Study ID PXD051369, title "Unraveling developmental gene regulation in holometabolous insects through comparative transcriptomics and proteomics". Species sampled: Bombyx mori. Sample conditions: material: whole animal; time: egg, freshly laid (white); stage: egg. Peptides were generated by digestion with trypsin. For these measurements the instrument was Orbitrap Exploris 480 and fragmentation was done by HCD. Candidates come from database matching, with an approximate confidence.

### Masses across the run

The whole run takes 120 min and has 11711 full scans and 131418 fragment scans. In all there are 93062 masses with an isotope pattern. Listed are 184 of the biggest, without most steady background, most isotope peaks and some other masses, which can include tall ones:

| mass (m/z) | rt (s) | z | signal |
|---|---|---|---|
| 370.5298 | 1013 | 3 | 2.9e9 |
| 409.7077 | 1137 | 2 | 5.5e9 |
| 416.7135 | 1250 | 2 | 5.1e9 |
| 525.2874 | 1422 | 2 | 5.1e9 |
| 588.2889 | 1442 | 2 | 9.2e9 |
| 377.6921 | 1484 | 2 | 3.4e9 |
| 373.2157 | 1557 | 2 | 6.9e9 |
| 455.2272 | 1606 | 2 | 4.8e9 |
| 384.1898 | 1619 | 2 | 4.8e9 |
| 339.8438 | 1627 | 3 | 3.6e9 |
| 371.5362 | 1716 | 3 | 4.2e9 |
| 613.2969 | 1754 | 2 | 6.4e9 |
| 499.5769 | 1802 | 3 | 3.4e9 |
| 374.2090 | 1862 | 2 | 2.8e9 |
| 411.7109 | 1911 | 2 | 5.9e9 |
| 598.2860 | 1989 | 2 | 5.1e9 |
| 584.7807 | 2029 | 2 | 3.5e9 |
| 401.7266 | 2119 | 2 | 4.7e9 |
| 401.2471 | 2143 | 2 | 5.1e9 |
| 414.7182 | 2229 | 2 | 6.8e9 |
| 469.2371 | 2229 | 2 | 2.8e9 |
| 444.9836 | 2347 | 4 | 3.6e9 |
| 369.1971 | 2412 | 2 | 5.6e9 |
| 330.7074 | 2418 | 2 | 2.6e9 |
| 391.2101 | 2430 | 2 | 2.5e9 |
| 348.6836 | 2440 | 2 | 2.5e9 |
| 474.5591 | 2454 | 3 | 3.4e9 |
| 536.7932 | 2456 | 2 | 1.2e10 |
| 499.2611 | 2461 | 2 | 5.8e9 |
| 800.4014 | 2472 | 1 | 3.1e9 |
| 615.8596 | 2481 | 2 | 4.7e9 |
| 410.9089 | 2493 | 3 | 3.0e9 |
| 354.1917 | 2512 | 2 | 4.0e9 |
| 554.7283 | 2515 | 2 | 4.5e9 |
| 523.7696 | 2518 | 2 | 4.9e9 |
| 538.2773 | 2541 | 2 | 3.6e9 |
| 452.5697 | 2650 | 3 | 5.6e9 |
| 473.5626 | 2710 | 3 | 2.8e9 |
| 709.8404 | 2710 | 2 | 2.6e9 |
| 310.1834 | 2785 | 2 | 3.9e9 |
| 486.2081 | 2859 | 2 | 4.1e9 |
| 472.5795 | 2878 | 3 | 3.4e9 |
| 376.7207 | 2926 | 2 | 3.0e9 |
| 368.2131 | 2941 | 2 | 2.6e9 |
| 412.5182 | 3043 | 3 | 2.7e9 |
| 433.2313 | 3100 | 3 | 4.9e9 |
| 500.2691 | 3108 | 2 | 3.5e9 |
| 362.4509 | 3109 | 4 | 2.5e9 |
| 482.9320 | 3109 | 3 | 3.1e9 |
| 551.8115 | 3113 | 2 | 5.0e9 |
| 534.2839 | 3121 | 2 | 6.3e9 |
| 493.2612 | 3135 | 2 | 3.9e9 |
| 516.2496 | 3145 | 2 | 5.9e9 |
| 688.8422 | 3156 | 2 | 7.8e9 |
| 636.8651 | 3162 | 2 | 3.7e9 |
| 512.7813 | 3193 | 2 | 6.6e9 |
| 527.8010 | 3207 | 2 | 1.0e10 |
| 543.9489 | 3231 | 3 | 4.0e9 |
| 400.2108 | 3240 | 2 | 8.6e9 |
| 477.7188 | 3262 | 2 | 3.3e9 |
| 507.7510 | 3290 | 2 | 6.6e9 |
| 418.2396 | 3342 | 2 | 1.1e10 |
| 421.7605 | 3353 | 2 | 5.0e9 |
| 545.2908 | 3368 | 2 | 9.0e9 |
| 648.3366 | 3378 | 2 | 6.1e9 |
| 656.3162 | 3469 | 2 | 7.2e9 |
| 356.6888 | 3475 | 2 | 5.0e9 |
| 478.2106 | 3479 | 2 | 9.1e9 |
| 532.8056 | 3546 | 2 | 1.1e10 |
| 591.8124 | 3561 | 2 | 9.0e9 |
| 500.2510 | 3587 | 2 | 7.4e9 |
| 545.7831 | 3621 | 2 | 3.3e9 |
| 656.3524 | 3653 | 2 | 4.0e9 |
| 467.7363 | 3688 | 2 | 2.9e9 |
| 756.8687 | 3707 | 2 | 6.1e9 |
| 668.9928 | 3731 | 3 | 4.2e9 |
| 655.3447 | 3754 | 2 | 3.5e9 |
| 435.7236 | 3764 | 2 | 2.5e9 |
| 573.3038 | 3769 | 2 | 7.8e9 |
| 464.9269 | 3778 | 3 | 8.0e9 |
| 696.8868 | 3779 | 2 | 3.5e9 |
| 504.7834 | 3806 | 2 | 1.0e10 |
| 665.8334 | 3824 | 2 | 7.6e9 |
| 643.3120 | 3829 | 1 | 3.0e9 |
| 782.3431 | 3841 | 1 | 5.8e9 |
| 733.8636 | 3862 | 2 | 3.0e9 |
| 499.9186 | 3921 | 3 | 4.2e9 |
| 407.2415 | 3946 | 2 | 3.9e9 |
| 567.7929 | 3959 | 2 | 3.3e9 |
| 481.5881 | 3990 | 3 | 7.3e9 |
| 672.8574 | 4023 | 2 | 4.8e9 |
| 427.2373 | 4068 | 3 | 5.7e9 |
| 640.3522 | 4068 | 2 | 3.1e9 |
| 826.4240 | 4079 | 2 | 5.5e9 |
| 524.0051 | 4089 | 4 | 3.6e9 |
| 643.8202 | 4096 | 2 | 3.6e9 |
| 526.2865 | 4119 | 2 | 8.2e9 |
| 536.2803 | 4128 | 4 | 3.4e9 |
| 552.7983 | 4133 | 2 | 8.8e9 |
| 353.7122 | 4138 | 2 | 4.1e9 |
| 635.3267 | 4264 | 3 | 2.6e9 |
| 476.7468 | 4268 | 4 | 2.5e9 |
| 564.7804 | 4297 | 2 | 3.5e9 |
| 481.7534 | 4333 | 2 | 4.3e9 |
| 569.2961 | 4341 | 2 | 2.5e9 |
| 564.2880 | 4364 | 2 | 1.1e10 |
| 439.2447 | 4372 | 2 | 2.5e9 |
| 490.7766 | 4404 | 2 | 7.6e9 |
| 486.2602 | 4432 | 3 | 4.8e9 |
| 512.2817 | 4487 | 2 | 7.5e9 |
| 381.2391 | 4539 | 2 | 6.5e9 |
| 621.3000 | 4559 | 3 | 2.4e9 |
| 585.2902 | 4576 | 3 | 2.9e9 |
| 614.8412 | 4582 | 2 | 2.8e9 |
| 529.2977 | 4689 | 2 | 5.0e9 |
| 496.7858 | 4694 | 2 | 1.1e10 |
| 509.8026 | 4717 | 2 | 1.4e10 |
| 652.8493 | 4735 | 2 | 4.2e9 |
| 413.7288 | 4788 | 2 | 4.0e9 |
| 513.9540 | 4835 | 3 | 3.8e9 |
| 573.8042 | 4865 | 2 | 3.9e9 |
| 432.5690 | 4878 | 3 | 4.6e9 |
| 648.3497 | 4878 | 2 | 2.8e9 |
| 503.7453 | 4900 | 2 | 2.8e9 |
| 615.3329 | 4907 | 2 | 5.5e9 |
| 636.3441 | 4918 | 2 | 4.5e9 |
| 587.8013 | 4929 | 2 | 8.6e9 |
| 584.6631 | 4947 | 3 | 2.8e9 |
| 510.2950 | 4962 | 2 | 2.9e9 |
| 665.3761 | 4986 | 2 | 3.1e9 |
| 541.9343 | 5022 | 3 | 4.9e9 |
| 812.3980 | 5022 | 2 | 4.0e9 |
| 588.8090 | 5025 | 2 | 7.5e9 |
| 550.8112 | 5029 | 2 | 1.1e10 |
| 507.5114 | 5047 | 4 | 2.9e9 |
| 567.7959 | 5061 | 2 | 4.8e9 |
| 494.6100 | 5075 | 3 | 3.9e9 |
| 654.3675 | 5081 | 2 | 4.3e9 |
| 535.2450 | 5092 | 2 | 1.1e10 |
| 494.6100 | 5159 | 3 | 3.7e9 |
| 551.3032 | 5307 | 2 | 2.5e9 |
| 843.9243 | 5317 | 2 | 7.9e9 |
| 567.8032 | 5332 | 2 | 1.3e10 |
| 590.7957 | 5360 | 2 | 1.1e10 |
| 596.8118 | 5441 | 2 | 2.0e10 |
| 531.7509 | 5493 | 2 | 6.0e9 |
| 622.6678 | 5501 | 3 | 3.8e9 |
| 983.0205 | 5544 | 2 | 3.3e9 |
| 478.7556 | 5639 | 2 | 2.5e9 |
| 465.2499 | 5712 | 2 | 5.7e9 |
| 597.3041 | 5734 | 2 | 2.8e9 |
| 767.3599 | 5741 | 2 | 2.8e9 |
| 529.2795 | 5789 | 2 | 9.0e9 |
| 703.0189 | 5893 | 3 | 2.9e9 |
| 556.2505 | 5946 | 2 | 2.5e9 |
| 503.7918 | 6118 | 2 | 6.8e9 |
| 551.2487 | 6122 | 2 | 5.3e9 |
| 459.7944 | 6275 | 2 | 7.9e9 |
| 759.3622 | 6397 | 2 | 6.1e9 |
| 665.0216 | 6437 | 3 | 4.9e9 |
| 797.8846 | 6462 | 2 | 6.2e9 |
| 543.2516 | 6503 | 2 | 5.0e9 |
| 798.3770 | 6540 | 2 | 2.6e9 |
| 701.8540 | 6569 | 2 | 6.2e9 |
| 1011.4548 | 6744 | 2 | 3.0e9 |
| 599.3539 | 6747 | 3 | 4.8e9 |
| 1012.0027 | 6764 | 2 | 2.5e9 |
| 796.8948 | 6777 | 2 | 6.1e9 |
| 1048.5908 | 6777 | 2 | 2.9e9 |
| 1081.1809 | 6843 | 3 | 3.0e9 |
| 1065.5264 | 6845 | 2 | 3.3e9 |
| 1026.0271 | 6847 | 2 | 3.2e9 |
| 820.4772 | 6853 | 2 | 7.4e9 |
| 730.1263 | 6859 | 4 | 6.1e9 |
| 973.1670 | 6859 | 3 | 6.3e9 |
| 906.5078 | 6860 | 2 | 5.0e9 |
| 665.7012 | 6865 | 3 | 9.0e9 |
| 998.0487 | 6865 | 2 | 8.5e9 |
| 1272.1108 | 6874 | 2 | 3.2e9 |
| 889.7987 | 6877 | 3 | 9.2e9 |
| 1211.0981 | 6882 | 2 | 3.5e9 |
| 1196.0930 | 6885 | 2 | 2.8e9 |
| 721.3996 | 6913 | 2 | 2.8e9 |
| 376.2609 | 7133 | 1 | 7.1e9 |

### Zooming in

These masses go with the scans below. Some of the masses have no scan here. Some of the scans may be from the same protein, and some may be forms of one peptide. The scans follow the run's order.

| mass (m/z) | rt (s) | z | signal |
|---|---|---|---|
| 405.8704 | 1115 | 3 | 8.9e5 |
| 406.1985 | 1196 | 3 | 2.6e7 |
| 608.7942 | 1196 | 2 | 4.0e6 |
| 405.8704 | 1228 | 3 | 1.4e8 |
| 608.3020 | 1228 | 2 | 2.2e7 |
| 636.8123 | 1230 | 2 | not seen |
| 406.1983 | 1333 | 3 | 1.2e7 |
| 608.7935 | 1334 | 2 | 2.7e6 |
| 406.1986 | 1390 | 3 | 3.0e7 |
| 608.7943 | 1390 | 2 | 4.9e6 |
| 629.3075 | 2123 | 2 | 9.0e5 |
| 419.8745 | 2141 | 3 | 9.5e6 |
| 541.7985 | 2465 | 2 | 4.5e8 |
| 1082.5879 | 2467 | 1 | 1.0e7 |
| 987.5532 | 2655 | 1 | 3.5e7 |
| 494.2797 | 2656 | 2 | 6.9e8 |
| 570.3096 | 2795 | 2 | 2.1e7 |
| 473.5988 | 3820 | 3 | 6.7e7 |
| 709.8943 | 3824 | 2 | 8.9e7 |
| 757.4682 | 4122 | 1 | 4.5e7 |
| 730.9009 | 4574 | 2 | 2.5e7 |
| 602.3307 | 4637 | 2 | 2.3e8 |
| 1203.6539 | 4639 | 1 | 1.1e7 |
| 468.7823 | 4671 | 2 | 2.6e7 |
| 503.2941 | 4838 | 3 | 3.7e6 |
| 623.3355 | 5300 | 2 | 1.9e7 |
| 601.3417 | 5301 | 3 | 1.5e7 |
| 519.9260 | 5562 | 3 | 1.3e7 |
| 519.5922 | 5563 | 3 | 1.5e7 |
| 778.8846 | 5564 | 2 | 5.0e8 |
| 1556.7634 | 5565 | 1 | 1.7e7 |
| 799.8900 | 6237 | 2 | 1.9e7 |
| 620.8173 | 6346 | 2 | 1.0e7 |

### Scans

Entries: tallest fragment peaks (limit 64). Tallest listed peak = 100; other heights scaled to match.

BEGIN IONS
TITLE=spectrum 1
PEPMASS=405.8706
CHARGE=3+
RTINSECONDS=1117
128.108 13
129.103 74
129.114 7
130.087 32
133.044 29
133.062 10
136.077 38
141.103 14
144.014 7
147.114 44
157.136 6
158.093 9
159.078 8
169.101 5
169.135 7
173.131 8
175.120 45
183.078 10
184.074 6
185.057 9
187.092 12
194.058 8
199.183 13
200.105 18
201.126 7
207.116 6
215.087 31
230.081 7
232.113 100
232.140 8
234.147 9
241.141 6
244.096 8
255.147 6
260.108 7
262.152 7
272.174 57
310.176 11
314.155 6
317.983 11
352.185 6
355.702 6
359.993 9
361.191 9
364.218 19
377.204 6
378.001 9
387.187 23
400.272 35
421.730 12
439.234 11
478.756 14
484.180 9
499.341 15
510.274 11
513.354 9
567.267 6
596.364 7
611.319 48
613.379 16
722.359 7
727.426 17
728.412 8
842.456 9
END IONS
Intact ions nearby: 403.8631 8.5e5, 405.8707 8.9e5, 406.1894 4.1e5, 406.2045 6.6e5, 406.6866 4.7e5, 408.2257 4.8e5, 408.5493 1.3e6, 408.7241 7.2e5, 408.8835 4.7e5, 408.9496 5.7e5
Peaks accounted for:
175.120  y1
272.174  y2
400.272  y3
499.341  y4
613.379  y5
727.426  y6
364.218  y6²⁺
842.456  y7
421.730  y7²⁺
478.756  y8²⁺
260.108  b2
158.093  y1-NH3
255.147  y2-NH3
596.364  y5-NH3
355.702  y6-NH3²⁺
133.044  a1
232.113  a2
129.114  imm R
Candidates, best first:
- C(cam)VNDNNVKPR	confident
Protein: Apolipophorins (A0A8R2AKU9)

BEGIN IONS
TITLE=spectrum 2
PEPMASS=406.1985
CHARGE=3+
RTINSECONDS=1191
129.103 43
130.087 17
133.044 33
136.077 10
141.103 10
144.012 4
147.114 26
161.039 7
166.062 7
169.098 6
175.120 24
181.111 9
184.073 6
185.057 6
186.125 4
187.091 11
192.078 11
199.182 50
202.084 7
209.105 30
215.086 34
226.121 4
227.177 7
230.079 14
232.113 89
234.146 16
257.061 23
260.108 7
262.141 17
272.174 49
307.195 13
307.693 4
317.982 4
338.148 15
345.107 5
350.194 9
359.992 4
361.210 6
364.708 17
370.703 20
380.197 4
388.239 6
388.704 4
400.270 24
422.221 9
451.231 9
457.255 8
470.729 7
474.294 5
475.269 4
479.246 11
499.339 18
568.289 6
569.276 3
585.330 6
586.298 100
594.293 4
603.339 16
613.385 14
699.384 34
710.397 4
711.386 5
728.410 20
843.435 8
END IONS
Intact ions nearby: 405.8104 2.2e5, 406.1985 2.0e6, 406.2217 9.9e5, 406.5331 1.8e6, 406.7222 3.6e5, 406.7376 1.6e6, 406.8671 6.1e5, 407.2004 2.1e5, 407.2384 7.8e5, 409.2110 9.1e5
Compared with scan 1, the neutral mass is about 0.98 Da heavier. Recurring here: scan 1's b2, y1, y2, y3, y4 and y5. Moved by the same mass, divided by the ion's charge: that scan's y6 to 728.410, y6²⁺ to 364.708, y7 to 843.435, y7²⁺ to 422.221, y8²⁺ to 479.246.
Peaks accounted for:
175.120  y1
272.174  y2
400.270  y3
499.339  y4
613.385  y5
307.195  y5²⁺
728.410  y6
364.708  y6²⁺
843.435  y7
422.221  y7²⁺
479.246  y8²⁺
260.108  b2
711.386  y6-NH3
470.729  y8-NH3²⁺
133.044  a1
232.113  a2
345.107  NDN(deam) internal
Candidates, best first:
- C(cam)VNDN(deam)NVKPR	confident
Protein: Apolipophorins (A0A8R2AKU9)

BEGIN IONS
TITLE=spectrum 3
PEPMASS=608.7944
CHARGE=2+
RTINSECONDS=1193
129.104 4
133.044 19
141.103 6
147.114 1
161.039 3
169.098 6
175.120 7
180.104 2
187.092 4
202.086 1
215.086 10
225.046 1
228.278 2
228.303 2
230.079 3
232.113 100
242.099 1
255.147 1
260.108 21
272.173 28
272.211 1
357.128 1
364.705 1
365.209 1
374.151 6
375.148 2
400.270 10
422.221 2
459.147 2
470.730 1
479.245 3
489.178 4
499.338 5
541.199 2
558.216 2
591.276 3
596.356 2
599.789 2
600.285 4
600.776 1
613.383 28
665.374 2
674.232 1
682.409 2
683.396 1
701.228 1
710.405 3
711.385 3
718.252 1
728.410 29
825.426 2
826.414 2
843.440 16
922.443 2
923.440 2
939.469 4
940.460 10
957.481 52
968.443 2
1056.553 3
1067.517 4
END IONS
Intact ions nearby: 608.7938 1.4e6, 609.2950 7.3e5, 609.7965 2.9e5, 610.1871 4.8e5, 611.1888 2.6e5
The same neutral mass as scan 2, at another charge and at about the same time. The peaks in common include that scan's y3, y4, y5, y6, y6²⁺, y7, y7²⁺ and y8²⁺.
Peaks accounted for:
175.120  y1
272.173  y2
400.270  y3
499.338  y4
613.383  y5
728.410  y6
364.705  y6²⁺
843.440  y7
422.221  y7²⁺
957.481  y8
479.245  y8²⁺
1056.553  y9
260.108  b2
374.151  b3
489.178  b4
718.252  b6
255.147  y2-NH3
596.356  y5-NH3
711.385  y6-NH3
825.426  y7-H2O
826.414  y7-NH3
939.469  y8-H2O
940.460  y8-NH3
470.730  y8-NH3²⁺
242.099  b2-H2O
357.128  b3-NH3
701.228  b6-NH3
133.044  a1
232.113  a2
599.789  parent-H2O²⁺
600.285  parent-NH3²⁺
230.079  ND internal
459.147  NDN(deam)N internal
Candidates, best first:
- C(cam)VNDN(deam)NVKPR	confident
Protein: Apolipophorins (A0A8R2AKU9)

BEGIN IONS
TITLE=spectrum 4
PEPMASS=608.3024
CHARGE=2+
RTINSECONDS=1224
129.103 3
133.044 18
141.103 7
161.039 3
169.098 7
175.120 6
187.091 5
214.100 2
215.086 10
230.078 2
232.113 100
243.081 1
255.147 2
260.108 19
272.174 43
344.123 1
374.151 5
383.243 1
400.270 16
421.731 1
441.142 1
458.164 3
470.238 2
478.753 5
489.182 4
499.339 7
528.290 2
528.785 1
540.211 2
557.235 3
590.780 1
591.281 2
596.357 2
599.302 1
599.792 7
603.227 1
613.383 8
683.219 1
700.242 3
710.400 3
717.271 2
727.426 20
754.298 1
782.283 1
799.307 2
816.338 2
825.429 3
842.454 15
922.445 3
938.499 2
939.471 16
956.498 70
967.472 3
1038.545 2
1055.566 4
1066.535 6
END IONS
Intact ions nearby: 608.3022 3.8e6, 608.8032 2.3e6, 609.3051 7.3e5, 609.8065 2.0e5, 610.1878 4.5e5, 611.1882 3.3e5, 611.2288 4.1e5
The same neutral mass as scan 1, at another charge, but 2 min later. The peaks in common include scan 1's y2, y3, y4, y5, y6, y7, y7²⁺ and y8²⁺.
Peaks accounted for:
175.120  y1
272.174  y2
400.270  y3
499.339  y4
613.383  y5
727.426  y6
842.454  y7
421.731  y7²⁺
956.498  y8
478.753  y8²⁺
1055.566  y9
528.290  y9²⁺
260.108  b2
374.151  b3
489.182  b4
603.227  b5
717.271  b6
816.338  b7
255.147  y2-NH3
383.243  y3-NH3
596.357  y5-NH3
710.400  y6-NH3
825.429  y7-NH3
939.471  y8-NH3
470.238  y8-NH3²⁺
1038.545  y9-NH3
700.242  b6-NH3
799.307  b7-NH3
133.044  a1
232.113  a2
599.302  parent-H2O²⁺
599.792  parent-NH3²⁺
230.078  ND internal
344.123  NDN internal
458.164  NDNN internal
Candidates, best first:
- C(cam)VNDNNVKPR	confident
Protein: Apolipophorins (A0A8R2AKU9)

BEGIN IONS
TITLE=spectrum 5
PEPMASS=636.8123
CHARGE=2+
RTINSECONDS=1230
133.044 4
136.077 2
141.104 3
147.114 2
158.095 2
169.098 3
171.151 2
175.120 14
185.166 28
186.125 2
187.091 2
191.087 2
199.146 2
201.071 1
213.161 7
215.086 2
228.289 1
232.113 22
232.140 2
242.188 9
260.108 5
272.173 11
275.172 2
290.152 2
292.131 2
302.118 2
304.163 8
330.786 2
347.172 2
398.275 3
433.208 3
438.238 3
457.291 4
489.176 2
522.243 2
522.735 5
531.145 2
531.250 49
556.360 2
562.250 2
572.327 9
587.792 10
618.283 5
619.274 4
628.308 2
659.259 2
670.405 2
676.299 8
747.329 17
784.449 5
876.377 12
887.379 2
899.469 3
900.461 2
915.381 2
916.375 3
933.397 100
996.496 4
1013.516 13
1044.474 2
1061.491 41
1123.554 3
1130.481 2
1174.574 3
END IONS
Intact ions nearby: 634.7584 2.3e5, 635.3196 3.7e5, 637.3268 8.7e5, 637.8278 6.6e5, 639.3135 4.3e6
Relative to scan 4, this peptide measures about 57.02 Da heavier. The peaks in common include scan 4's b2, b4, y1 and y2. Shifted by that mass: scan 4's y3 to 457.291, y4 to 556.360, y5 to 670.405, y6 to 784.449, y7 to 899.469.
Peaks accounted for:
175.120  y1
272.173  y2
457.291  y3
556.360  y4
670.405  y5
784.449  y6
899.469  y7
1013.516  y8
260.108  b2
489.176  b4
158.095  y1-NH3
996.496  y8-NH3
133.044  a1
232.113  a2
628.308  parent-NH3²⁺
Candidates, best first:
- C(cam)VNDNNVK(cam)PR	fairly confident
Protein: Apolipophorins (A0A8R2AKU9)

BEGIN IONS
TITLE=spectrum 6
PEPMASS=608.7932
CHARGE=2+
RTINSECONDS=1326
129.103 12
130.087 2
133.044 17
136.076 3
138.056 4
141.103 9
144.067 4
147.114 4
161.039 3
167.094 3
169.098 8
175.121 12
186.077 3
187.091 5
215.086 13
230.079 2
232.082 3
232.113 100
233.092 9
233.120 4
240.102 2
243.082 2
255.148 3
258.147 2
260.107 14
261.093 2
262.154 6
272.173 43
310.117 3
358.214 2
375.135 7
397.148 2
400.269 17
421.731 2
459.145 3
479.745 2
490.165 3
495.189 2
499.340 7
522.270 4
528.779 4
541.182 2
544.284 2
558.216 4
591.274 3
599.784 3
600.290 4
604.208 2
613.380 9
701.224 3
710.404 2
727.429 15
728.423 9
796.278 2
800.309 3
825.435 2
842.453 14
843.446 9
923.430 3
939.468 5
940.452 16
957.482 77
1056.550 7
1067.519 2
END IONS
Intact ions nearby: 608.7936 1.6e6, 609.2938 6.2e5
Same neutral mass as scan 2, at another charge, but 2 min later. A modification may sit on another residue here, which would move the fragments between the two sites. Recurring here: scan 2's b2, y1, y2, y3, y4 and y5.
Peaks accounted for:
175.121  y1
272.173  y2
400.269  y3
499.340  y4
613.380  y5
727.429  y6
842.453  y7
421.731  y7²⁺
957.482  y8
1056.550  y9
528.779  y9²⁺
260.107  b2
375.135  b3
490.165  b4
604.208  b5
255.148  y2-NH3
710.404  y6-NH3
825.435  y7-NH3
939.468  y8-H2O
940.452  y8-NH3
701.224  b6-NH3
133.044  a1
232.113  a2
599.784  parent-H2O²⁺
600.290  parent-NH3²⁺
230.079  DN internal
Candidates, best first:
- C(cam)VN(deam)DNNVKPR	confident
Protein: Apolipophorins (A0A8R2AKU9)

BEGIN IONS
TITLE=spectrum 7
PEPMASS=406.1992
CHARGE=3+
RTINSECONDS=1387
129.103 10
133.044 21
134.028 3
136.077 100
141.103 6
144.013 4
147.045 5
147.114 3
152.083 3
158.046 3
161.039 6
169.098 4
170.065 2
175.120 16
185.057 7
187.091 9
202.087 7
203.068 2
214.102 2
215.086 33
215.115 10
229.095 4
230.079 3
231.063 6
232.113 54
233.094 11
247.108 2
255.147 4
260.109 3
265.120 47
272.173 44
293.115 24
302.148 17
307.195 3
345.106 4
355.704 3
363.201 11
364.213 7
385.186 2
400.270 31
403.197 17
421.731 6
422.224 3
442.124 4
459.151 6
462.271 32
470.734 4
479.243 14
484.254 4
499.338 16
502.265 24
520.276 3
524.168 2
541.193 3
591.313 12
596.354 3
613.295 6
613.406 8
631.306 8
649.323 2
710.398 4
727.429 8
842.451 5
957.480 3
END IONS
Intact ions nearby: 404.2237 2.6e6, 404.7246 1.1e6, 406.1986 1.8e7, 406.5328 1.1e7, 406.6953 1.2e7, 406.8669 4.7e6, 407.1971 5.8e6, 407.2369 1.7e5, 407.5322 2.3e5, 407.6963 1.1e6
The same neutral mass as scan 3, in a different charge state, but 3 min later. A modification may sit on another residue here, which would move the fragments between the two sites. The peaks in common include scan 3's b2, y1, y2, y3, y4, y8 and y8²⁺.
Peaks accounted for:
175.120  y1
272.173  y2
400.270  y3
499.338  y4
307.195  y5²⁺
727.429  y6
364.213  y6²⁺
842.451  y7
421.731  y7²⁺
957.480  y8
479.243  y8²⁺
260.109  b2
255.147  y2-NH3
596.354  y5-NH3
710.398  y6-NH3
355.704  y6-NH3²⁺
470.734  y8-NH3²⁺
133.044  a1
232.113  a2
345.106  N(deam)DN internal
459.151  N(deam)DNN internal
Candidates, best first:
- C(cam)VN(deam)DNNVKPR	confident
Protein: Apolipophorins (A0A8R2AKU9)

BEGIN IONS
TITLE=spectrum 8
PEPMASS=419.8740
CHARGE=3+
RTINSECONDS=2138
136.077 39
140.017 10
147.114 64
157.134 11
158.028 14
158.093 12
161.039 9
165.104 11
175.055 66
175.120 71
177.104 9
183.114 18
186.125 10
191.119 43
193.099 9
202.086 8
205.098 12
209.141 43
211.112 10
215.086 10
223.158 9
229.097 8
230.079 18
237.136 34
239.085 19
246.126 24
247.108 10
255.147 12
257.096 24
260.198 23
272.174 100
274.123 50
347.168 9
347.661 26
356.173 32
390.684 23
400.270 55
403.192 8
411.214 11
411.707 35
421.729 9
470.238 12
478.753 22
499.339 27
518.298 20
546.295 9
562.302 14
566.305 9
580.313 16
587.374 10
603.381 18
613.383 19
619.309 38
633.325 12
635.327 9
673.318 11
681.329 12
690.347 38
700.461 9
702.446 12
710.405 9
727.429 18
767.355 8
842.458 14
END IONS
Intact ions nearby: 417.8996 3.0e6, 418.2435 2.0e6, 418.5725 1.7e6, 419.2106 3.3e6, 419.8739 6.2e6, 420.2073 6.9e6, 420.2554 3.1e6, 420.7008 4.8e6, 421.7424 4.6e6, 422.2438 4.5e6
Against scan 4, the neutral mass is about 42.01 Da heavier. Recurring here: that scan's y2, y3, y4, y5, y6, y7, y7²⁺ and y8²⁺.
Peaks accounted for:
175.120  y1
272.174  y2
400.270  y3
499.339  y4
613.383  y5
727.429  y6
842.458  y7
421.729  y7²⁺
478.753  y8²⁺
158.093  y1-NH3
255.147  y2-NH3
710.405  y6-NH3
470.238  y8-NH3²⁺
175.055  a1
274.123  a2
Candidates, best first:
- (ac)-C(cam)VNDNNVKPR	fairly confident
Protein: Apolipophorins (A0A8R2AKU9)

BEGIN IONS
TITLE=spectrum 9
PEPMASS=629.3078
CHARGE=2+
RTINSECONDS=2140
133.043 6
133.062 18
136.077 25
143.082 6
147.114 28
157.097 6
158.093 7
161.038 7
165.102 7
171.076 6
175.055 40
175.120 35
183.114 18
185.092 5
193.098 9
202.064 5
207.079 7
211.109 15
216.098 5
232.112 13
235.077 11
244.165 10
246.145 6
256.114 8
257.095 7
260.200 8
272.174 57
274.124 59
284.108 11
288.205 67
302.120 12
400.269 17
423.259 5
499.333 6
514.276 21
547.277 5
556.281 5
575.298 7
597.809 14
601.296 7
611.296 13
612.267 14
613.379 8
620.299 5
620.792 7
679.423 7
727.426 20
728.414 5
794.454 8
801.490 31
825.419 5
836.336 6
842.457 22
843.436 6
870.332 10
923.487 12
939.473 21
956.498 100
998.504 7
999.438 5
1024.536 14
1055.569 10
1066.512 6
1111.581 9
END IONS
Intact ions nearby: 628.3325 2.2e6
The same neutral mass as scan 8, in a different charge state and at about the same time. Recurring here: scan 8's y1, y2, y3, y5, y6 and y7.
Peaks accounted for:
175.120  y1
272.174  y2
400.269  y3
613.379  y5
727.426  y6
842.457  y7
956.498  y8
1055.569  y9
302.120  b2
158.093  y1-NH3
939.473  y8-NH3
284.108  b2-H2O
175.055  a1
274.124  a2
620.299  parent-H2O²⁺
620.792  parent-NH3²⁺
133.043  imm C(cam)
Candidates, best first:
- (ac)-C(cam)VNDNNVKPR	fairly confident
Protein: Apolipophorins (A0A8R2AKU9)

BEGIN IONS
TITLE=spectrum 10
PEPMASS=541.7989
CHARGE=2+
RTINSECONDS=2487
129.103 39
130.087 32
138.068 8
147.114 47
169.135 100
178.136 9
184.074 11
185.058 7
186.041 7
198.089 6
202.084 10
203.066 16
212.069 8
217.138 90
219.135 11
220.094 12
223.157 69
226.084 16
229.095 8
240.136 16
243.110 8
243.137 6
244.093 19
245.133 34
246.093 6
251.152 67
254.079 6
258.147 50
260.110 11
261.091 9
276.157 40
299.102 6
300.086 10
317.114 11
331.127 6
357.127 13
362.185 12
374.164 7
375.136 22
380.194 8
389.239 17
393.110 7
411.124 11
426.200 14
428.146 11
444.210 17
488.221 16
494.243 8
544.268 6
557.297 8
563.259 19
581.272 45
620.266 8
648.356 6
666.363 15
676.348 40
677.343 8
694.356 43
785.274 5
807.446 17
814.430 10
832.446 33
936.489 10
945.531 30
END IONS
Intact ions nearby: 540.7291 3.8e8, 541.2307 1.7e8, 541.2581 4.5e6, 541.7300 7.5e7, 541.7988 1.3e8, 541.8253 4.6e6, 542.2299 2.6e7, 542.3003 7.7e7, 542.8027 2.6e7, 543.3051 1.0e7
Peaks accounted for:
147.114  y1
276.157  y2
389.239  y3
832.446  y7
945.531  y8
251.152  b2
380.194  b3
494.243  b4
581.272  b5
694.356  b6
807.446  b7
936.489  b8
129.103  y1-H2O
130.087  y1-NH3
258.147  y2-H2O
814.430  y7-H2O
362.185  b3-H2O
563.259  b5-H2O
676.348  b6-H2O
223.157  a2
666.363  a6
184.074  NS-H2O internal
202.084  NS internal
226.084  EN-H2O internal
243.137  LE internal
244.093  EN internal
331.127  ENS internal
444.210  LENS internal
Candidates, best first:
- HLENSLIEK	confident
Protein: Apolipophorins (A0A8R2AKU9)

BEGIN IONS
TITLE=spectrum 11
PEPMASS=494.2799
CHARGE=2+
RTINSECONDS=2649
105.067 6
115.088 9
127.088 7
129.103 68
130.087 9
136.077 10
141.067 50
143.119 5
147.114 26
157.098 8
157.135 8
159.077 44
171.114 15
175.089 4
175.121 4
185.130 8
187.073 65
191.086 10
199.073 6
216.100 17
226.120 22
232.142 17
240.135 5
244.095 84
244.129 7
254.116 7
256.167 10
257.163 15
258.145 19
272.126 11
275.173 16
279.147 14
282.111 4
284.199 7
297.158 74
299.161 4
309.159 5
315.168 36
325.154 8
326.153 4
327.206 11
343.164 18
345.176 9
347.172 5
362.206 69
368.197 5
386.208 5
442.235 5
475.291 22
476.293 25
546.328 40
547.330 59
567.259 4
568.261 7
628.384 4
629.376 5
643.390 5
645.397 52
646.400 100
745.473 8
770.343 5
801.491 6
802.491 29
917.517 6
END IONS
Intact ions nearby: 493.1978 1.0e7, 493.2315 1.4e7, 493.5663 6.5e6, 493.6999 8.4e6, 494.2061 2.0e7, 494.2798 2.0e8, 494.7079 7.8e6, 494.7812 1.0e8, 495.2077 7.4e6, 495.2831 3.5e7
Peaks accounted for:
147.114  y1
275.173  y2
362.206  y3
475.291  y4
546.328  y5
645.397  y6
801.491  y8
187.073  b2
244.095  b3
343.164  b4
442.235  b5
129.103  y1-H2O
130.087  y1-NH3
257.163  y2-H2O
258.145  y2-NH3
345.176  y3-NH3
325.154  b4-H2O
159.077  a2
216.100  a3
315.168  a4
143.119  VA-CO internal
157.098  GV internal
157.135  AI-CO internal
171.114  VA internal
185.130  AI internal
256.167  GVV internal
272.126  DGV internal
284.199  VAI internal
327.206  GVVA internal
Candidates, best first:
- ADGVVAISQK	confident
Protein: Apolipophorins (A0A8R2AKU9)

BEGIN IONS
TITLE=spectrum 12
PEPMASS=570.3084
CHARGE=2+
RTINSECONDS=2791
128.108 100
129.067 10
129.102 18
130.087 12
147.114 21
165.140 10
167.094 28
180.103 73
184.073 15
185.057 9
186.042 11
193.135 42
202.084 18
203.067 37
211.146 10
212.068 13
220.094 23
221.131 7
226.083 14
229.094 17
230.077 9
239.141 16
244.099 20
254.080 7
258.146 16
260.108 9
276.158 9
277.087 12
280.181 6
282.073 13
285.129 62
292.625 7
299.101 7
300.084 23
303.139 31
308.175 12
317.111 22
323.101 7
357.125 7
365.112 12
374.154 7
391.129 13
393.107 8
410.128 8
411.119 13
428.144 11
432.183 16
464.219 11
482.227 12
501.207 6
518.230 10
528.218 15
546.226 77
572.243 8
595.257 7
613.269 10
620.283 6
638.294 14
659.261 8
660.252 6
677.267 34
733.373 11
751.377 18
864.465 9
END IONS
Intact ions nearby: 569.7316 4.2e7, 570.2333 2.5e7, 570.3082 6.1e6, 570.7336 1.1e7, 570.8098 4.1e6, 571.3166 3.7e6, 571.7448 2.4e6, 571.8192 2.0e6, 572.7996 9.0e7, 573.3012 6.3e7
Peaks accounted for:
147.114  y1
276.158  y2
308.175  b2
638.294  b5
751.377  b6
864.465  b7
129.102  y1-H2O
130.087  y1-NH3
258.146  y2-H2O
620.283  b5-H2O
733.373  b6-H2O
167.094  a1
280.181  a2
Candidates, best first:
- H(cam)LENSLIEK	doubtful
- (cam)-HLENSLIEK	doubtful
Localization is not certain.
Protein: Apolipophorins (A0A8R2AKU9), if the peptide is right

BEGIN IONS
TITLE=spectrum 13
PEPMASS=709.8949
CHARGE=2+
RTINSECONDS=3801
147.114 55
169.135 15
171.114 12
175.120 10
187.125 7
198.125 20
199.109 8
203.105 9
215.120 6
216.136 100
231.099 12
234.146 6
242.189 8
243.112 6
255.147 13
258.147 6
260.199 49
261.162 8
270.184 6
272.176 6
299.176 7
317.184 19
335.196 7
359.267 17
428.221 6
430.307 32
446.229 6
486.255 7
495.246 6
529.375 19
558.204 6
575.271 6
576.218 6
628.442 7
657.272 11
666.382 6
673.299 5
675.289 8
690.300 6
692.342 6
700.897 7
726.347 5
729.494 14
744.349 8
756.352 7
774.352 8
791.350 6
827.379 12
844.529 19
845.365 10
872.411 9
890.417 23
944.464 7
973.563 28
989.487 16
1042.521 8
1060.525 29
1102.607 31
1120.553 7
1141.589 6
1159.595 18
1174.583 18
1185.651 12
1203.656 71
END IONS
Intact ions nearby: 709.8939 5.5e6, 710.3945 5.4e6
Peaks accounted for:
147.114  y1
260.199  y2
359.267  y3
430.307  y4
529.375  y5
628.442  y6
729.494  y7
973.563  y9
1102.607  y10
1203.656  y11
666.382  y12²⁺
216.136  b2
317.184  b3
446.229  b4
575.271  b5
690.300  b6
791.350  b7
890.417  b8
989.487  b9
495.246  b9²⁺
1060.525  b10
1159.595  b11
242.189  y2-H2O
1185.651  y11-H2O
198.125  b2-H2O
199.109  b2-NH3
299.176  b3-H2O
428.221  b4-H2O
872.411  b8-H2O
1042.521  b10-H2O
1141.589  b11-H2O
700.897  parent-H2O²⁺
171.114  VA internal
203.105  TE-CO internal
231.099  TE internal
270.184  VVA internal
Candidates, best first:
- SKTEEDTVVAVLK	confident
Protein: Apolipophorins (A0A8R2AKU9)

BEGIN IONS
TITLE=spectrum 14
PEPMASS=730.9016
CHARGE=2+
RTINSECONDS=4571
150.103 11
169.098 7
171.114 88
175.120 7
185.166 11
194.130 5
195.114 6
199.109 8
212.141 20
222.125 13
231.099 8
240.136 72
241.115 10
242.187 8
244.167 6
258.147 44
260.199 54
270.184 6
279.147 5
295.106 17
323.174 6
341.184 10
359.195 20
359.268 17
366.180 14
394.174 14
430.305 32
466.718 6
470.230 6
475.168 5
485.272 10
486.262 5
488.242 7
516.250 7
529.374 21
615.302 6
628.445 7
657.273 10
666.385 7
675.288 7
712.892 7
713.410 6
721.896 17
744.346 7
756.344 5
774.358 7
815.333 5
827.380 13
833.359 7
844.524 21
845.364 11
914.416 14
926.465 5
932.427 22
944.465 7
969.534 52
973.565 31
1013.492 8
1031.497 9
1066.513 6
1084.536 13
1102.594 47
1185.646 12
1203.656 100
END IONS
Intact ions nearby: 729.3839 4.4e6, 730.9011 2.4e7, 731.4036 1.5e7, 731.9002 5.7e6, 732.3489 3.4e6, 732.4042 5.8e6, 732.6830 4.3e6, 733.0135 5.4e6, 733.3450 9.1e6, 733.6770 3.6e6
Relative to scan 13, the neutral mass is about 42.01 Da heavier. The peaks in common include scan 13's y2, y3, y4, y5, y6, y9, y11 and y12²⁺. Moved by the same mass: scan 13's b2 to 258.147, b3 to 359.195, b4 to 488.242, b7 to 833.359, b8 to 932.427.
Peaks accounted for:
260.199  y2
359.268  y3
430.305  y4
529.374  y5
628.445  y6
844.524  y8
973.565  y9
1203.656  y11
666.385  y12²⁺
258.147  b2
359.195  b3
488.242  b4
833.359  b7
932.427  b8
466.718  b8²⁺
1031.497  b9
516.250  b9²⁺
242.187  y2-H2O
1185.646  y11-H2O
240.136  b2-H2O
341.184  b3-H2O
470.230  b4-H2O
914.416  b8-H2O
1013.492  b9-H2O
721.896  parent-H2O²⁺
171.114  VA internal
231.099  TE internal
270.184  VVA internal
475.168  TEED internal
Candidates, best first:
- (ac)-SKTEEDTVVAVLK	fairly confident
Protein: Apolipophorins (A0A8R2AKU9)

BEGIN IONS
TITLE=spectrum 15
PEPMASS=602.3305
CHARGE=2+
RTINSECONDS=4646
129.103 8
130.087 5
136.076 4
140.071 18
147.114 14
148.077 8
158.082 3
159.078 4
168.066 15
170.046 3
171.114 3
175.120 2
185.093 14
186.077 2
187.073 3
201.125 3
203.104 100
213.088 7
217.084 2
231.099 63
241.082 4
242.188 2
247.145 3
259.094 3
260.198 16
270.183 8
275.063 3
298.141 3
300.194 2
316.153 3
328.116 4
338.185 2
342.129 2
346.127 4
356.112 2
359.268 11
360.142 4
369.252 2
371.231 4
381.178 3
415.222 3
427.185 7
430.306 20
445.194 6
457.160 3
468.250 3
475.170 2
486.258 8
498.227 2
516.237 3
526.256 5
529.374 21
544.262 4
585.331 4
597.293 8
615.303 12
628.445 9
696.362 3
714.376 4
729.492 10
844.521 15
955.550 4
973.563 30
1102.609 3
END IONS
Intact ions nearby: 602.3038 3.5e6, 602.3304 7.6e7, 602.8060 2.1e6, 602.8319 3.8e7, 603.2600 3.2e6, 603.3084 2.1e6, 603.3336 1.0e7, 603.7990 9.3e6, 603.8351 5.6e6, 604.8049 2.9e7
Relative to scan 13, this peptide measures about 215.13 Da lighter. The peaks in common include scan 13's y2, y3, y4, y5, y6, y7, y9 and y10. Moved by the same mass: scan 13's b4 to 231.099 (b2 here), b5 to 360.142 (b3 here), b6 to 475.170 (b4 here).
Peaks accounted for:
147.114  y1
260.198  y2
359.268  y3
430.306  y4
529.374  y5
628.445  y6
729.492  y7
844.521  y8
973.563  y9
1102.609  y10
231.099  b2
360.142  b3
475.170  b4
129.103  y1-H2O
130.087  y1-NH3
242.188  y2-H2O
955.550  y9-H2O
213.088  b2-H2O
342.129  b3-H2O
457.160  b4-H2O
203.104  a2
171.114  VA internal
201.125  TV internal
217.084  DT internal
241.082  EE-H2O internal
259.094  EE internal
270.183  VVA internal
298.141  DTV-H2O internal
300.194  TVV internal
316.153  DTV internal
328.116  EDT-H2O internal
346.127  EDT internal
369.252  VVAV internal
371.231  TVVA internal
415.222  DTVV internal
445.194  EDTV internal
Candidates, best first:
- TEEDTVVAVLK	confident
Protein: Apolipophorins (A0A8R2AKU9)

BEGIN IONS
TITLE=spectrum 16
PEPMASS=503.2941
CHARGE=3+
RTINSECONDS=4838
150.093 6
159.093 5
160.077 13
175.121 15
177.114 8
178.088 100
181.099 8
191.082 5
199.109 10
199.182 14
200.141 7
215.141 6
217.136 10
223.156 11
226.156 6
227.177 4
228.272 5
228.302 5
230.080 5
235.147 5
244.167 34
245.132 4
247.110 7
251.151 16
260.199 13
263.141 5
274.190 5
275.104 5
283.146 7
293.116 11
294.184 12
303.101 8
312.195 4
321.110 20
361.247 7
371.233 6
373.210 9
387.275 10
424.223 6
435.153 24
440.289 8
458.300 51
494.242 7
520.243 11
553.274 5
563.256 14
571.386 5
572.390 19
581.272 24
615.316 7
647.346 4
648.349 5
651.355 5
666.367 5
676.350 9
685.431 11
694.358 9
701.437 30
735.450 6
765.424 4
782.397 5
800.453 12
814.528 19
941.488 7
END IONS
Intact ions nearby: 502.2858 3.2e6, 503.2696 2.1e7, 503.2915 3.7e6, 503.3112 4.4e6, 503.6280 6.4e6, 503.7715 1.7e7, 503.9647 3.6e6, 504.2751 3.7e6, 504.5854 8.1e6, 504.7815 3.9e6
Compared with scan 10, this peptide measures about 425.28 Da heavier. Recurring here: that scan's b2, b4, b5 and b6. Moved by the same mass: scan 10's y1 to 572.390 (y4 here), y2 to 701.437 (y5 here), y3 to 814.528 (y6 here).
Peaks accounted for:
175.121  y1
274.190  y2
387.275  y3
572.390  y4
701.437  y5
814.528  y6
251.151  b2
494.242  b4
581.272  b5
694.358  b6
563.256  b5-H2O
676.350  b6-H2O
223.156  a2
553.274  a5
666.367  a6
Candidates, best first:
- HLENSLIEK(cam)LVR	leaning
Protein: Apolipophorins (A0A8R2AKU9), if the peptide is right

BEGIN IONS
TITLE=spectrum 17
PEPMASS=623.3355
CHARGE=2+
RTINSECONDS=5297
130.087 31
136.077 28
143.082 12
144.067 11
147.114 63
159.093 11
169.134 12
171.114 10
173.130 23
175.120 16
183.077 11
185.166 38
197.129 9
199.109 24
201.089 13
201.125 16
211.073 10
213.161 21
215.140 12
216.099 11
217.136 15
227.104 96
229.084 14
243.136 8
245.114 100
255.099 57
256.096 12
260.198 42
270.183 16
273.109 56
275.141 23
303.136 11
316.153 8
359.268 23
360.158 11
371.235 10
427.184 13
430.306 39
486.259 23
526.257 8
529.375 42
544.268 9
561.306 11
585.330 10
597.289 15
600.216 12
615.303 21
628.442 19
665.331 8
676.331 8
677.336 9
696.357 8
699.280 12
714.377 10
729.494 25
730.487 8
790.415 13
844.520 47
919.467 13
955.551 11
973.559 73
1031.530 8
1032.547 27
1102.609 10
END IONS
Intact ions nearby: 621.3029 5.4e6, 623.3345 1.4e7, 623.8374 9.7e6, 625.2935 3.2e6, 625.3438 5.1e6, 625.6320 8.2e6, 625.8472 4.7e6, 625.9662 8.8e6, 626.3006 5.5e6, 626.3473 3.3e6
Against scan 15, the neutral mass is about 42.01 Da heavier. Shared peaks include scan 15's y3, y4, y5, y6, y7, y8, y9 and y10. Moved by the same mass: that scan's b2 to 273.109.
Peaks accounted for:
147.114  y1
260.198  y2
359.268  y3
430.306  y4
529.375  y5
628.442  y6
729.494  y7
844.520  y8
973.559  y9
1102.609  y10
144.067  b1
273.109  b2
130.087  y1-NH3
955.551  y9-H2O
255.099  b2-H2O
600.216  b5-H2O
245.114  a2
171.114  VA internal
173.130  TV-CO internal
185.166  VL-CO internal
201.125  TV internal
213.161  VL internal
270.183  VVA internal
316.153  DTV internal
Candidates, best first:
- (ac)-TEEDTVVAVLK	leaning
Protein: Apolipophorins (A0A8R2AKU9), if the peptide is right

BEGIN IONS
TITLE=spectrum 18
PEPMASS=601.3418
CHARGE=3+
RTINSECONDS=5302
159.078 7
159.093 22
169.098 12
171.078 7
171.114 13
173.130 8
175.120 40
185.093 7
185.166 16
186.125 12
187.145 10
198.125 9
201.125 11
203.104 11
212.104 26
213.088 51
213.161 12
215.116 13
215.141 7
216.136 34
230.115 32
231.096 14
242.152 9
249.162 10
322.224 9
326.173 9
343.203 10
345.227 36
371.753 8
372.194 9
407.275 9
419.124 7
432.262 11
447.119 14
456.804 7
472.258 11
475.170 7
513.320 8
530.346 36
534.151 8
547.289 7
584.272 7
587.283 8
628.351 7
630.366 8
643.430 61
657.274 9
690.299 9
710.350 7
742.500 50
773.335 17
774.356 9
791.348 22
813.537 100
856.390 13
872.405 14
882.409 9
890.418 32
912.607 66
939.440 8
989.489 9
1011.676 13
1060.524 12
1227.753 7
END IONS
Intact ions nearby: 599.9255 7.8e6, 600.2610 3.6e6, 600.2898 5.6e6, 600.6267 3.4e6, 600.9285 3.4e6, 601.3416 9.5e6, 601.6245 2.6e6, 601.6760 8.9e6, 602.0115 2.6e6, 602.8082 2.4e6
Against scan 13, this peptide measures about 383.23 Da heavier. Recurring here: that scan's b2, b6, b7, b8, b9 and b10. Moved by the same mass: that scan's y1 to 530.346 (y4 here), y2 to 643.430 (y5 here), y3 to 742.500 (y6 here), y4 to 813.537 (y7 here), y5 to 912.607 (y8 here).
Peaks accounted for:
175.120  y1
345.227  y3
530.346  y4
643.430  y5
742.500  y6
371.753  y6²⁺
813.537  y7
407.275  y7²⁺
912.607  y8
456.804  y8²⁺
1011.676  y9
1227.753  y11
216.136  b2
159.093  b3²⁺
690.299  b6
791.348  b7
890.418  b8
989.489  b9
1060.524  b10
513.320  y4-NH3
198.125  b2-H2O
773.335  b7-H2O
872.405  b8-H2O
171.114  VA internal
173.130  TV-CO internal
185.166  VL-CO internal
201.125  TV internal
213.161  VL internal
475.170  TEED internal
Candidates, best first:
- SKTEEDTVVAVLK(cam)GIR	leaning
Protein: Apolipophorins (A0A8R2AKU9), if the peptide is right

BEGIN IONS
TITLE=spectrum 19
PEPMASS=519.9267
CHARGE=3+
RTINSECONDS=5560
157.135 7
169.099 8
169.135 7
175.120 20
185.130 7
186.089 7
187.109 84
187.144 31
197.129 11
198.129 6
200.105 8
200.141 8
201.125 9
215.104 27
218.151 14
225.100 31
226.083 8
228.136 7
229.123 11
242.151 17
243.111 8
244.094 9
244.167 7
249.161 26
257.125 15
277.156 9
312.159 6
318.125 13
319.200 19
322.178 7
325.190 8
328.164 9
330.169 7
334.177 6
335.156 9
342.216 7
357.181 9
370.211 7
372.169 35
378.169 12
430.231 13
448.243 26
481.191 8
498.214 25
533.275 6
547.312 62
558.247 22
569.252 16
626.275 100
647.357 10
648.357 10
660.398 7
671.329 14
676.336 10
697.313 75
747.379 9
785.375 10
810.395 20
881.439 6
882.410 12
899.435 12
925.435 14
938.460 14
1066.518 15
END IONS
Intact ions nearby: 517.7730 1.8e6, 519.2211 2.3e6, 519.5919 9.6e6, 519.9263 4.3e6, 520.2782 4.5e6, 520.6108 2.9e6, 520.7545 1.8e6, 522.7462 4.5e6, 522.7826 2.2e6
Peaks accounted for:
175.120  y1
335.156  y2
498.214  y3
569.252  y4
626.275  y5
697.313  y6
810.395  y7
881.439  y8
938.460  y9
1066.518  y11
215.104  b2
378.169  b3
676.336  b7
747.379  b8
318.125  y2-NH3
481.191  y3-NH3
187.109  a2
157.135  AL-CO internal
185.130  AL internal
186.089  GAG internal
200.105  AGA internal
242.151  LGA internal
249.161  YL-CO internal
257.125  GAGA internal
277.156  YL internal
334.177  YLG internal
Candidates, best first:
- DVYLGAGALAGAYC(cam)R picked at isotope +1	confident
Protein: Apolipophorins (A0A8R2AKU9)

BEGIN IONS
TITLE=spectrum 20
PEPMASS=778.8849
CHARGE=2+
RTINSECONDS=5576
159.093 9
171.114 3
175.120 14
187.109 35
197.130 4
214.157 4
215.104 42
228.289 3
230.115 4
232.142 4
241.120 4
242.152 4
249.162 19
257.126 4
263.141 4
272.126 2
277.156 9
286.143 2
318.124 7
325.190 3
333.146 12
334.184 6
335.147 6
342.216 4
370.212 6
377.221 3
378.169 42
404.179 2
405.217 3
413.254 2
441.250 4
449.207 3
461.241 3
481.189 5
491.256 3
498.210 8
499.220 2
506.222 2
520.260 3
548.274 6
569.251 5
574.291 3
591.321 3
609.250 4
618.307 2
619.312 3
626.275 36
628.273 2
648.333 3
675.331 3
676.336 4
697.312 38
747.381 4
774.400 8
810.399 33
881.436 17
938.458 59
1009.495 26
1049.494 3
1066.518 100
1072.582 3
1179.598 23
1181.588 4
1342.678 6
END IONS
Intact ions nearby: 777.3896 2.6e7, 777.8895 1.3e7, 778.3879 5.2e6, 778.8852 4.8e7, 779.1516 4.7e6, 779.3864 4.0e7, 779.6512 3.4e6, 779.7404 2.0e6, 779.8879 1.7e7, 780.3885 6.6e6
Peaks accounted for:
175.120  y1
569.251  y4
626.275  y5
697.312  y6
810.399  y7
881.436  y8
938.458  y9
1009.495  y10
1066.518  y11
1179.598  y12
1342.678  y13
215.104  b2
378.169  b3
491.256  b4
548.274  b5
619.312  b6
676.336  b7
318.124  y2-NH3
481.189  y3-NH3
609.250  y5-NH3
1049.494  y11-NH3
187.109  a2
591.321  a6
171.114  LG internal
242.152  LGA internal
249.162  YL-CO internal
257.126  GAGA internal
263.141  VY internal
277.156  YL internal
405.217  YLGA internal
Candidates, best first:
- DVYLGAGALAGAYC(cam)R	confident
Protein: Apolipophorins (A0A8R2AKU9)

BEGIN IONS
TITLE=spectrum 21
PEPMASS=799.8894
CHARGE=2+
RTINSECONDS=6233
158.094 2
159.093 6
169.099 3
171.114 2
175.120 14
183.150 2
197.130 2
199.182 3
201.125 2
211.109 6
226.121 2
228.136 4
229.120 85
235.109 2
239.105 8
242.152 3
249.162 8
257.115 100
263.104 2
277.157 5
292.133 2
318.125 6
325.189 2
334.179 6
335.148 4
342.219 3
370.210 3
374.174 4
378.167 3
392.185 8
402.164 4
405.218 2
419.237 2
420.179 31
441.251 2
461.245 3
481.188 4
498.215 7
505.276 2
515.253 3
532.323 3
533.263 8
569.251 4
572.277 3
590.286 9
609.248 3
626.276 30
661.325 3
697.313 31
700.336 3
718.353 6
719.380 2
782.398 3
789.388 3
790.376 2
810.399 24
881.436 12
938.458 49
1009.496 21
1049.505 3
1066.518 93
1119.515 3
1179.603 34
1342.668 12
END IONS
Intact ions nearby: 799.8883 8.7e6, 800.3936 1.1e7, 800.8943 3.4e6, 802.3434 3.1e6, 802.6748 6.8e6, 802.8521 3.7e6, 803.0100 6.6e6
Against scan 20, this peptide measures about 42.01 Da heavier. Recurring here: that scan's y6, y7, y8, y9, y10, y11, y12 and y13. Shifted by that mass: scan 20's b2 to 257.115, b3 to 420.179, b4 to 533.263, b5 to 590.286, b6 to 661.325.
Peaks accounted for:
175.120  y1
335.148  y2
498.215  y3
569.251  y4
626.276  y5
697.313  y6
810.399  y7
881.436  y8
938.458  y9
1009.496  y10
1066.518  y11
1179.603  y12
1342.668  y13
257.115  b2
420.179  b3
533.263  b4
590.286  b5
661.325  b6
718.353  b7
789.388  b8
158.094  y1-NH3
318.125  y2-NH3
481.188  y3-NH3
609.248  y5-NH3
239.105  b2-H2O
402.164  b3-H2O
515.253  b4-H2O
572.277  b5-H2O
700.336  b7-H2O
229.120  a2
392.185  a3
171.114  LG internal
235.109  AY internal
242.152  LGA internal
249.162  YL-CO internal
277.157  YL internal
292.133  GAY internal
334.179  YLG internal
405.218  YLGA internal
Candidates, best first:
- (ac)-DVYLGAGALAGAYC(cam)R	leaning
Protein: Apolipophorins (A0A8R2AKU9), if the peptide is right

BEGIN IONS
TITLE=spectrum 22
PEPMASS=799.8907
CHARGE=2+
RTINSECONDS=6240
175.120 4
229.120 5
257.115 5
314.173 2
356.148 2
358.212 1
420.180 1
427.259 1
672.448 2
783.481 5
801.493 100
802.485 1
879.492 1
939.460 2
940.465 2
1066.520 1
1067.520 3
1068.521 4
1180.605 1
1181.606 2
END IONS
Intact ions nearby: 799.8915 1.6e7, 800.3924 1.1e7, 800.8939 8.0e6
Peaks accounted for:
175.120  y1
1066.520  y11
257.115  b2
420.180  b3
229.120  a2
Candidates, best first:
- (ac)-DVYLGAGALAGAYC(cam)R	doubtful
Protein: Apolipophorins (A0A8R2AKU9), if the peptide is right

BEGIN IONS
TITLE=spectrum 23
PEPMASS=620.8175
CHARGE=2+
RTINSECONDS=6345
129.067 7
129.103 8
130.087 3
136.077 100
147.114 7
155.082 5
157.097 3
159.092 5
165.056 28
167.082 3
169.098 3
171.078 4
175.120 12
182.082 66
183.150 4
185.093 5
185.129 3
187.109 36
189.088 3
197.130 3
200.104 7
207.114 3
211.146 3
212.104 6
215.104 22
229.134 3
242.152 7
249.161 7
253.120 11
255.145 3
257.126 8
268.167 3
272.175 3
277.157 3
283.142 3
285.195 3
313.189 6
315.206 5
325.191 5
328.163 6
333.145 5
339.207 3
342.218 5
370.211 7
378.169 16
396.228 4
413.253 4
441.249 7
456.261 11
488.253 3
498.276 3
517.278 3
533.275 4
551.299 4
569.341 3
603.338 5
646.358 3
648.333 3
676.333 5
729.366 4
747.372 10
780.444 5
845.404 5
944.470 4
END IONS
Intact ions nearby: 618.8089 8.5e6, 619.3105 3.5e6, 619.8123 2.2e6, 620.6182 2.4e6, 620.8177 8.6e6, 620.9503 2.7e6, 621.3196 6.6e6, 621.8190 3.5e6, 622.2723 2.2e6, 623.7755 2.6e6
Compared with scan 20, the neutral mass is about 316.13 Da lighter. Shared peaks include scan 20's b2, b3 and b7. Moved by the same mass: scan 20's y4 to 253.120 (y2 here).
Peaks accounted for:
182.082  y1
253.120  y2
215.104  b2
378.169  b3
676.333  b7
747.372  b8
729.366  b8-H2O
187.109  a2
129.067  GA internal
185.129  AL internal
200.104  AGA internal
242.152  LGA internal
249.161  YL-CO internal
257.126  GAGA internal
277.157  YL internal
313.189  AGAL internal
136.077  imm Y
Candidates, best first:
- DVYLGAGALAGAY	confident
Protein: Apolipophorins (A0A8R2AKU9)

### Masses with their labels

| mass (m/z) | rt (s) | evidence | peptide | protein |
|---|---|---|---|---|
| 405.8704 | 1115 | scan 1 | C(cam)VNDNNVKPR | Apolipophorins (A0A8R2AKU9) |
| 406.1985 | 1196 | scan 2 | C(cam)VNDN(deam)NVKPR | Apolipophorins (A0A8R2AKU9) |
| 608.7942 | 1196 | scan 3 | C(cam)VNDN(deam)NVKPR | Apolipophorins (A0A8R2AKU9) |
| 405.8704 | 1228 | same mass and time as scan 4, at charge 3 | C(cam)VNDNNVKPR | Apolipophorins (A0A8R2AKU9) |
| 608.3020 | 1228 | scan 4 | C(cam)VNDNNVKPR | Apolipophorins (A0A8R2AKU9) |
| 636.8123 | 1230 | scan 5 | C(cam)VNDNNVK(cam)PR | Apolipophorins (A0A8R2AKU9) |
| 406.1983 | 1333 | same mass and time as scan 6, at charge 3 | C(cam)VN(deam)DNNVKPR | Apolipophorins (A0A8R2AKU9) |
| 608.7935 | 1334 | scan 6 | C(cam)VN(deam)DNNVKPR | Apolipophorins (A0A8R2AKU9) |
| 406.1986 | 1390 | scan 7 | C(cam)VN(deam)DNNVKPR | Apolipophorins (A0A8R2AKU9) |
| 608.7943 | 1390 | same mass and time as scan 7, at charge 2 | C(cam)VN(deam)DNNVKPR | Apolipophorins (A0A8R2AKU9) |
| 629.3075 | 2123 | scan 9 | (ac)-C(cam)VNDNNVKPR | Apolipophorins (A0A8R2AKU9) |
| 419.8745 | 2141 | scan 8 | (ac)-C(cam)VNDNNVKPR | Apolipophorins (A0A8R2AKU9) |
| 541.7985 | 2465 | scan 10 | HLENSLIEK | Apolipophorins (A0A8R2AKU9) |
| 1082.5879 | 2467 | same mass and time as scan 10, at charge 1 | HLENSLIEK | Apolipophorins (A0A8R2AKU9) |
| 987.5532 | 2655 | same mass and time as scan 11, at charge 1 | ADGVVAISQK | Apolipophorins (A0A8R2AKU9) |
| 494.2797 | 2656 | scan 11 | ADGVVAISQK | Apolipophorins (A0A8R2AKU9) |
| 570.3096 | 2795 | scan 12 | H(cam)LENSLIEK (only a guess) | Apolipophorins (A0A8R2AKU9), if the peptide is right |
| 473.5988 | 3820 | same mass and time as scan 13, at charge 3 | SKTEEDTVVAVLK | Apolipophorins (A0A8R2AKU9) |
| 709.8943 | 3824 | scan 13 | SKTEEDTVVAVLK | Apolipophorins (A0A8R2AKU9) |
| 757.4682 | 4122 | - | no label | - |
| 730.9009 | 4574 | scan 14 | (ac)-SKTEEDTVVAVLK | Apolipophorins (A0A8R2AKU9) |
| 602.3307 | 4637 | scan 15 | TEEDTVVAVLK | Apolipophorins (A0A8R2AKU9) |
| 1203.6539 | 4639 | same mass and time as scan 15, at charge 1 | TEEDTVVAVLK | Apolipophorins (A0A8R2AKU9) |
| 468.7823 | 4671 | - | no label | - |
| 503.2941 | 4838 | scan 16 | HLENSLIEK(cam)LVR (uncertain) | Apolipophorins (A0A8R2AKU9), if the peptide is right |
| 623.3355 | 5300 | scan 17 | (ac)-TEEDTVVAVLK (uncertain) | Apolipophorins (A0A8R2AKU9), if the peptide is right |
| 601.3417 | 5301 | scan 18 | SKTEEDTVVAVLK(cam)GIR (uncertain) | Apolipophorins (A0A8R2AKU9), if the peptide is right |
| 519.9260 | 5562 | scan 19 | DVYLGAGALAGAYC(cam)R picked at isotope +1 | Apolipophorins (A0A8R2AKU9) |
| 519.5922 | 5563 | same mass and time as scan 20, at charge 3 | DVYLGAGALAGAYC(cam)R | Apolipophorins (A0A8R2AKU9) |
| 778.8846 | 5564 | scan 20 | DVYLGAGALAGAYC(cam)R | Apolipophorins (A0A8R2AKU9) |
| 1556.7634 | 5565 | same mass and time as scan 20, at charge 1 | DVYLGAGALAGAYC(cam)R | Apolipophorins (A0A8R2AKU9) |
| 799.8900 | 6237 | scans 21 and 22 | (ac)-DVYLGAGALAGAYC(cam)R (uncertain) | Apolipophorins (A0A8R2AKU9), if the peptide is right |
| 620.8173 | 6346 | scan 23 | DVYLGAGALAGAY | Apolipophorins (A0A8R2AKU9) |

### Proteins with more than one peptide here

- Scans 1, 2, 3, 4, 5, 6, 7, 8, 9, 10, 11, 13, 14, 15, 19, 20 and 23: 7 peptides of Apolipophorins (A0A8R2AKU9). These scans cover residues 412-426, 435-444, 455-467, 474-482 and 486-495 of its 3314 residues. Scans 12, 16, 17, 18, 21 and 22 may belong here too.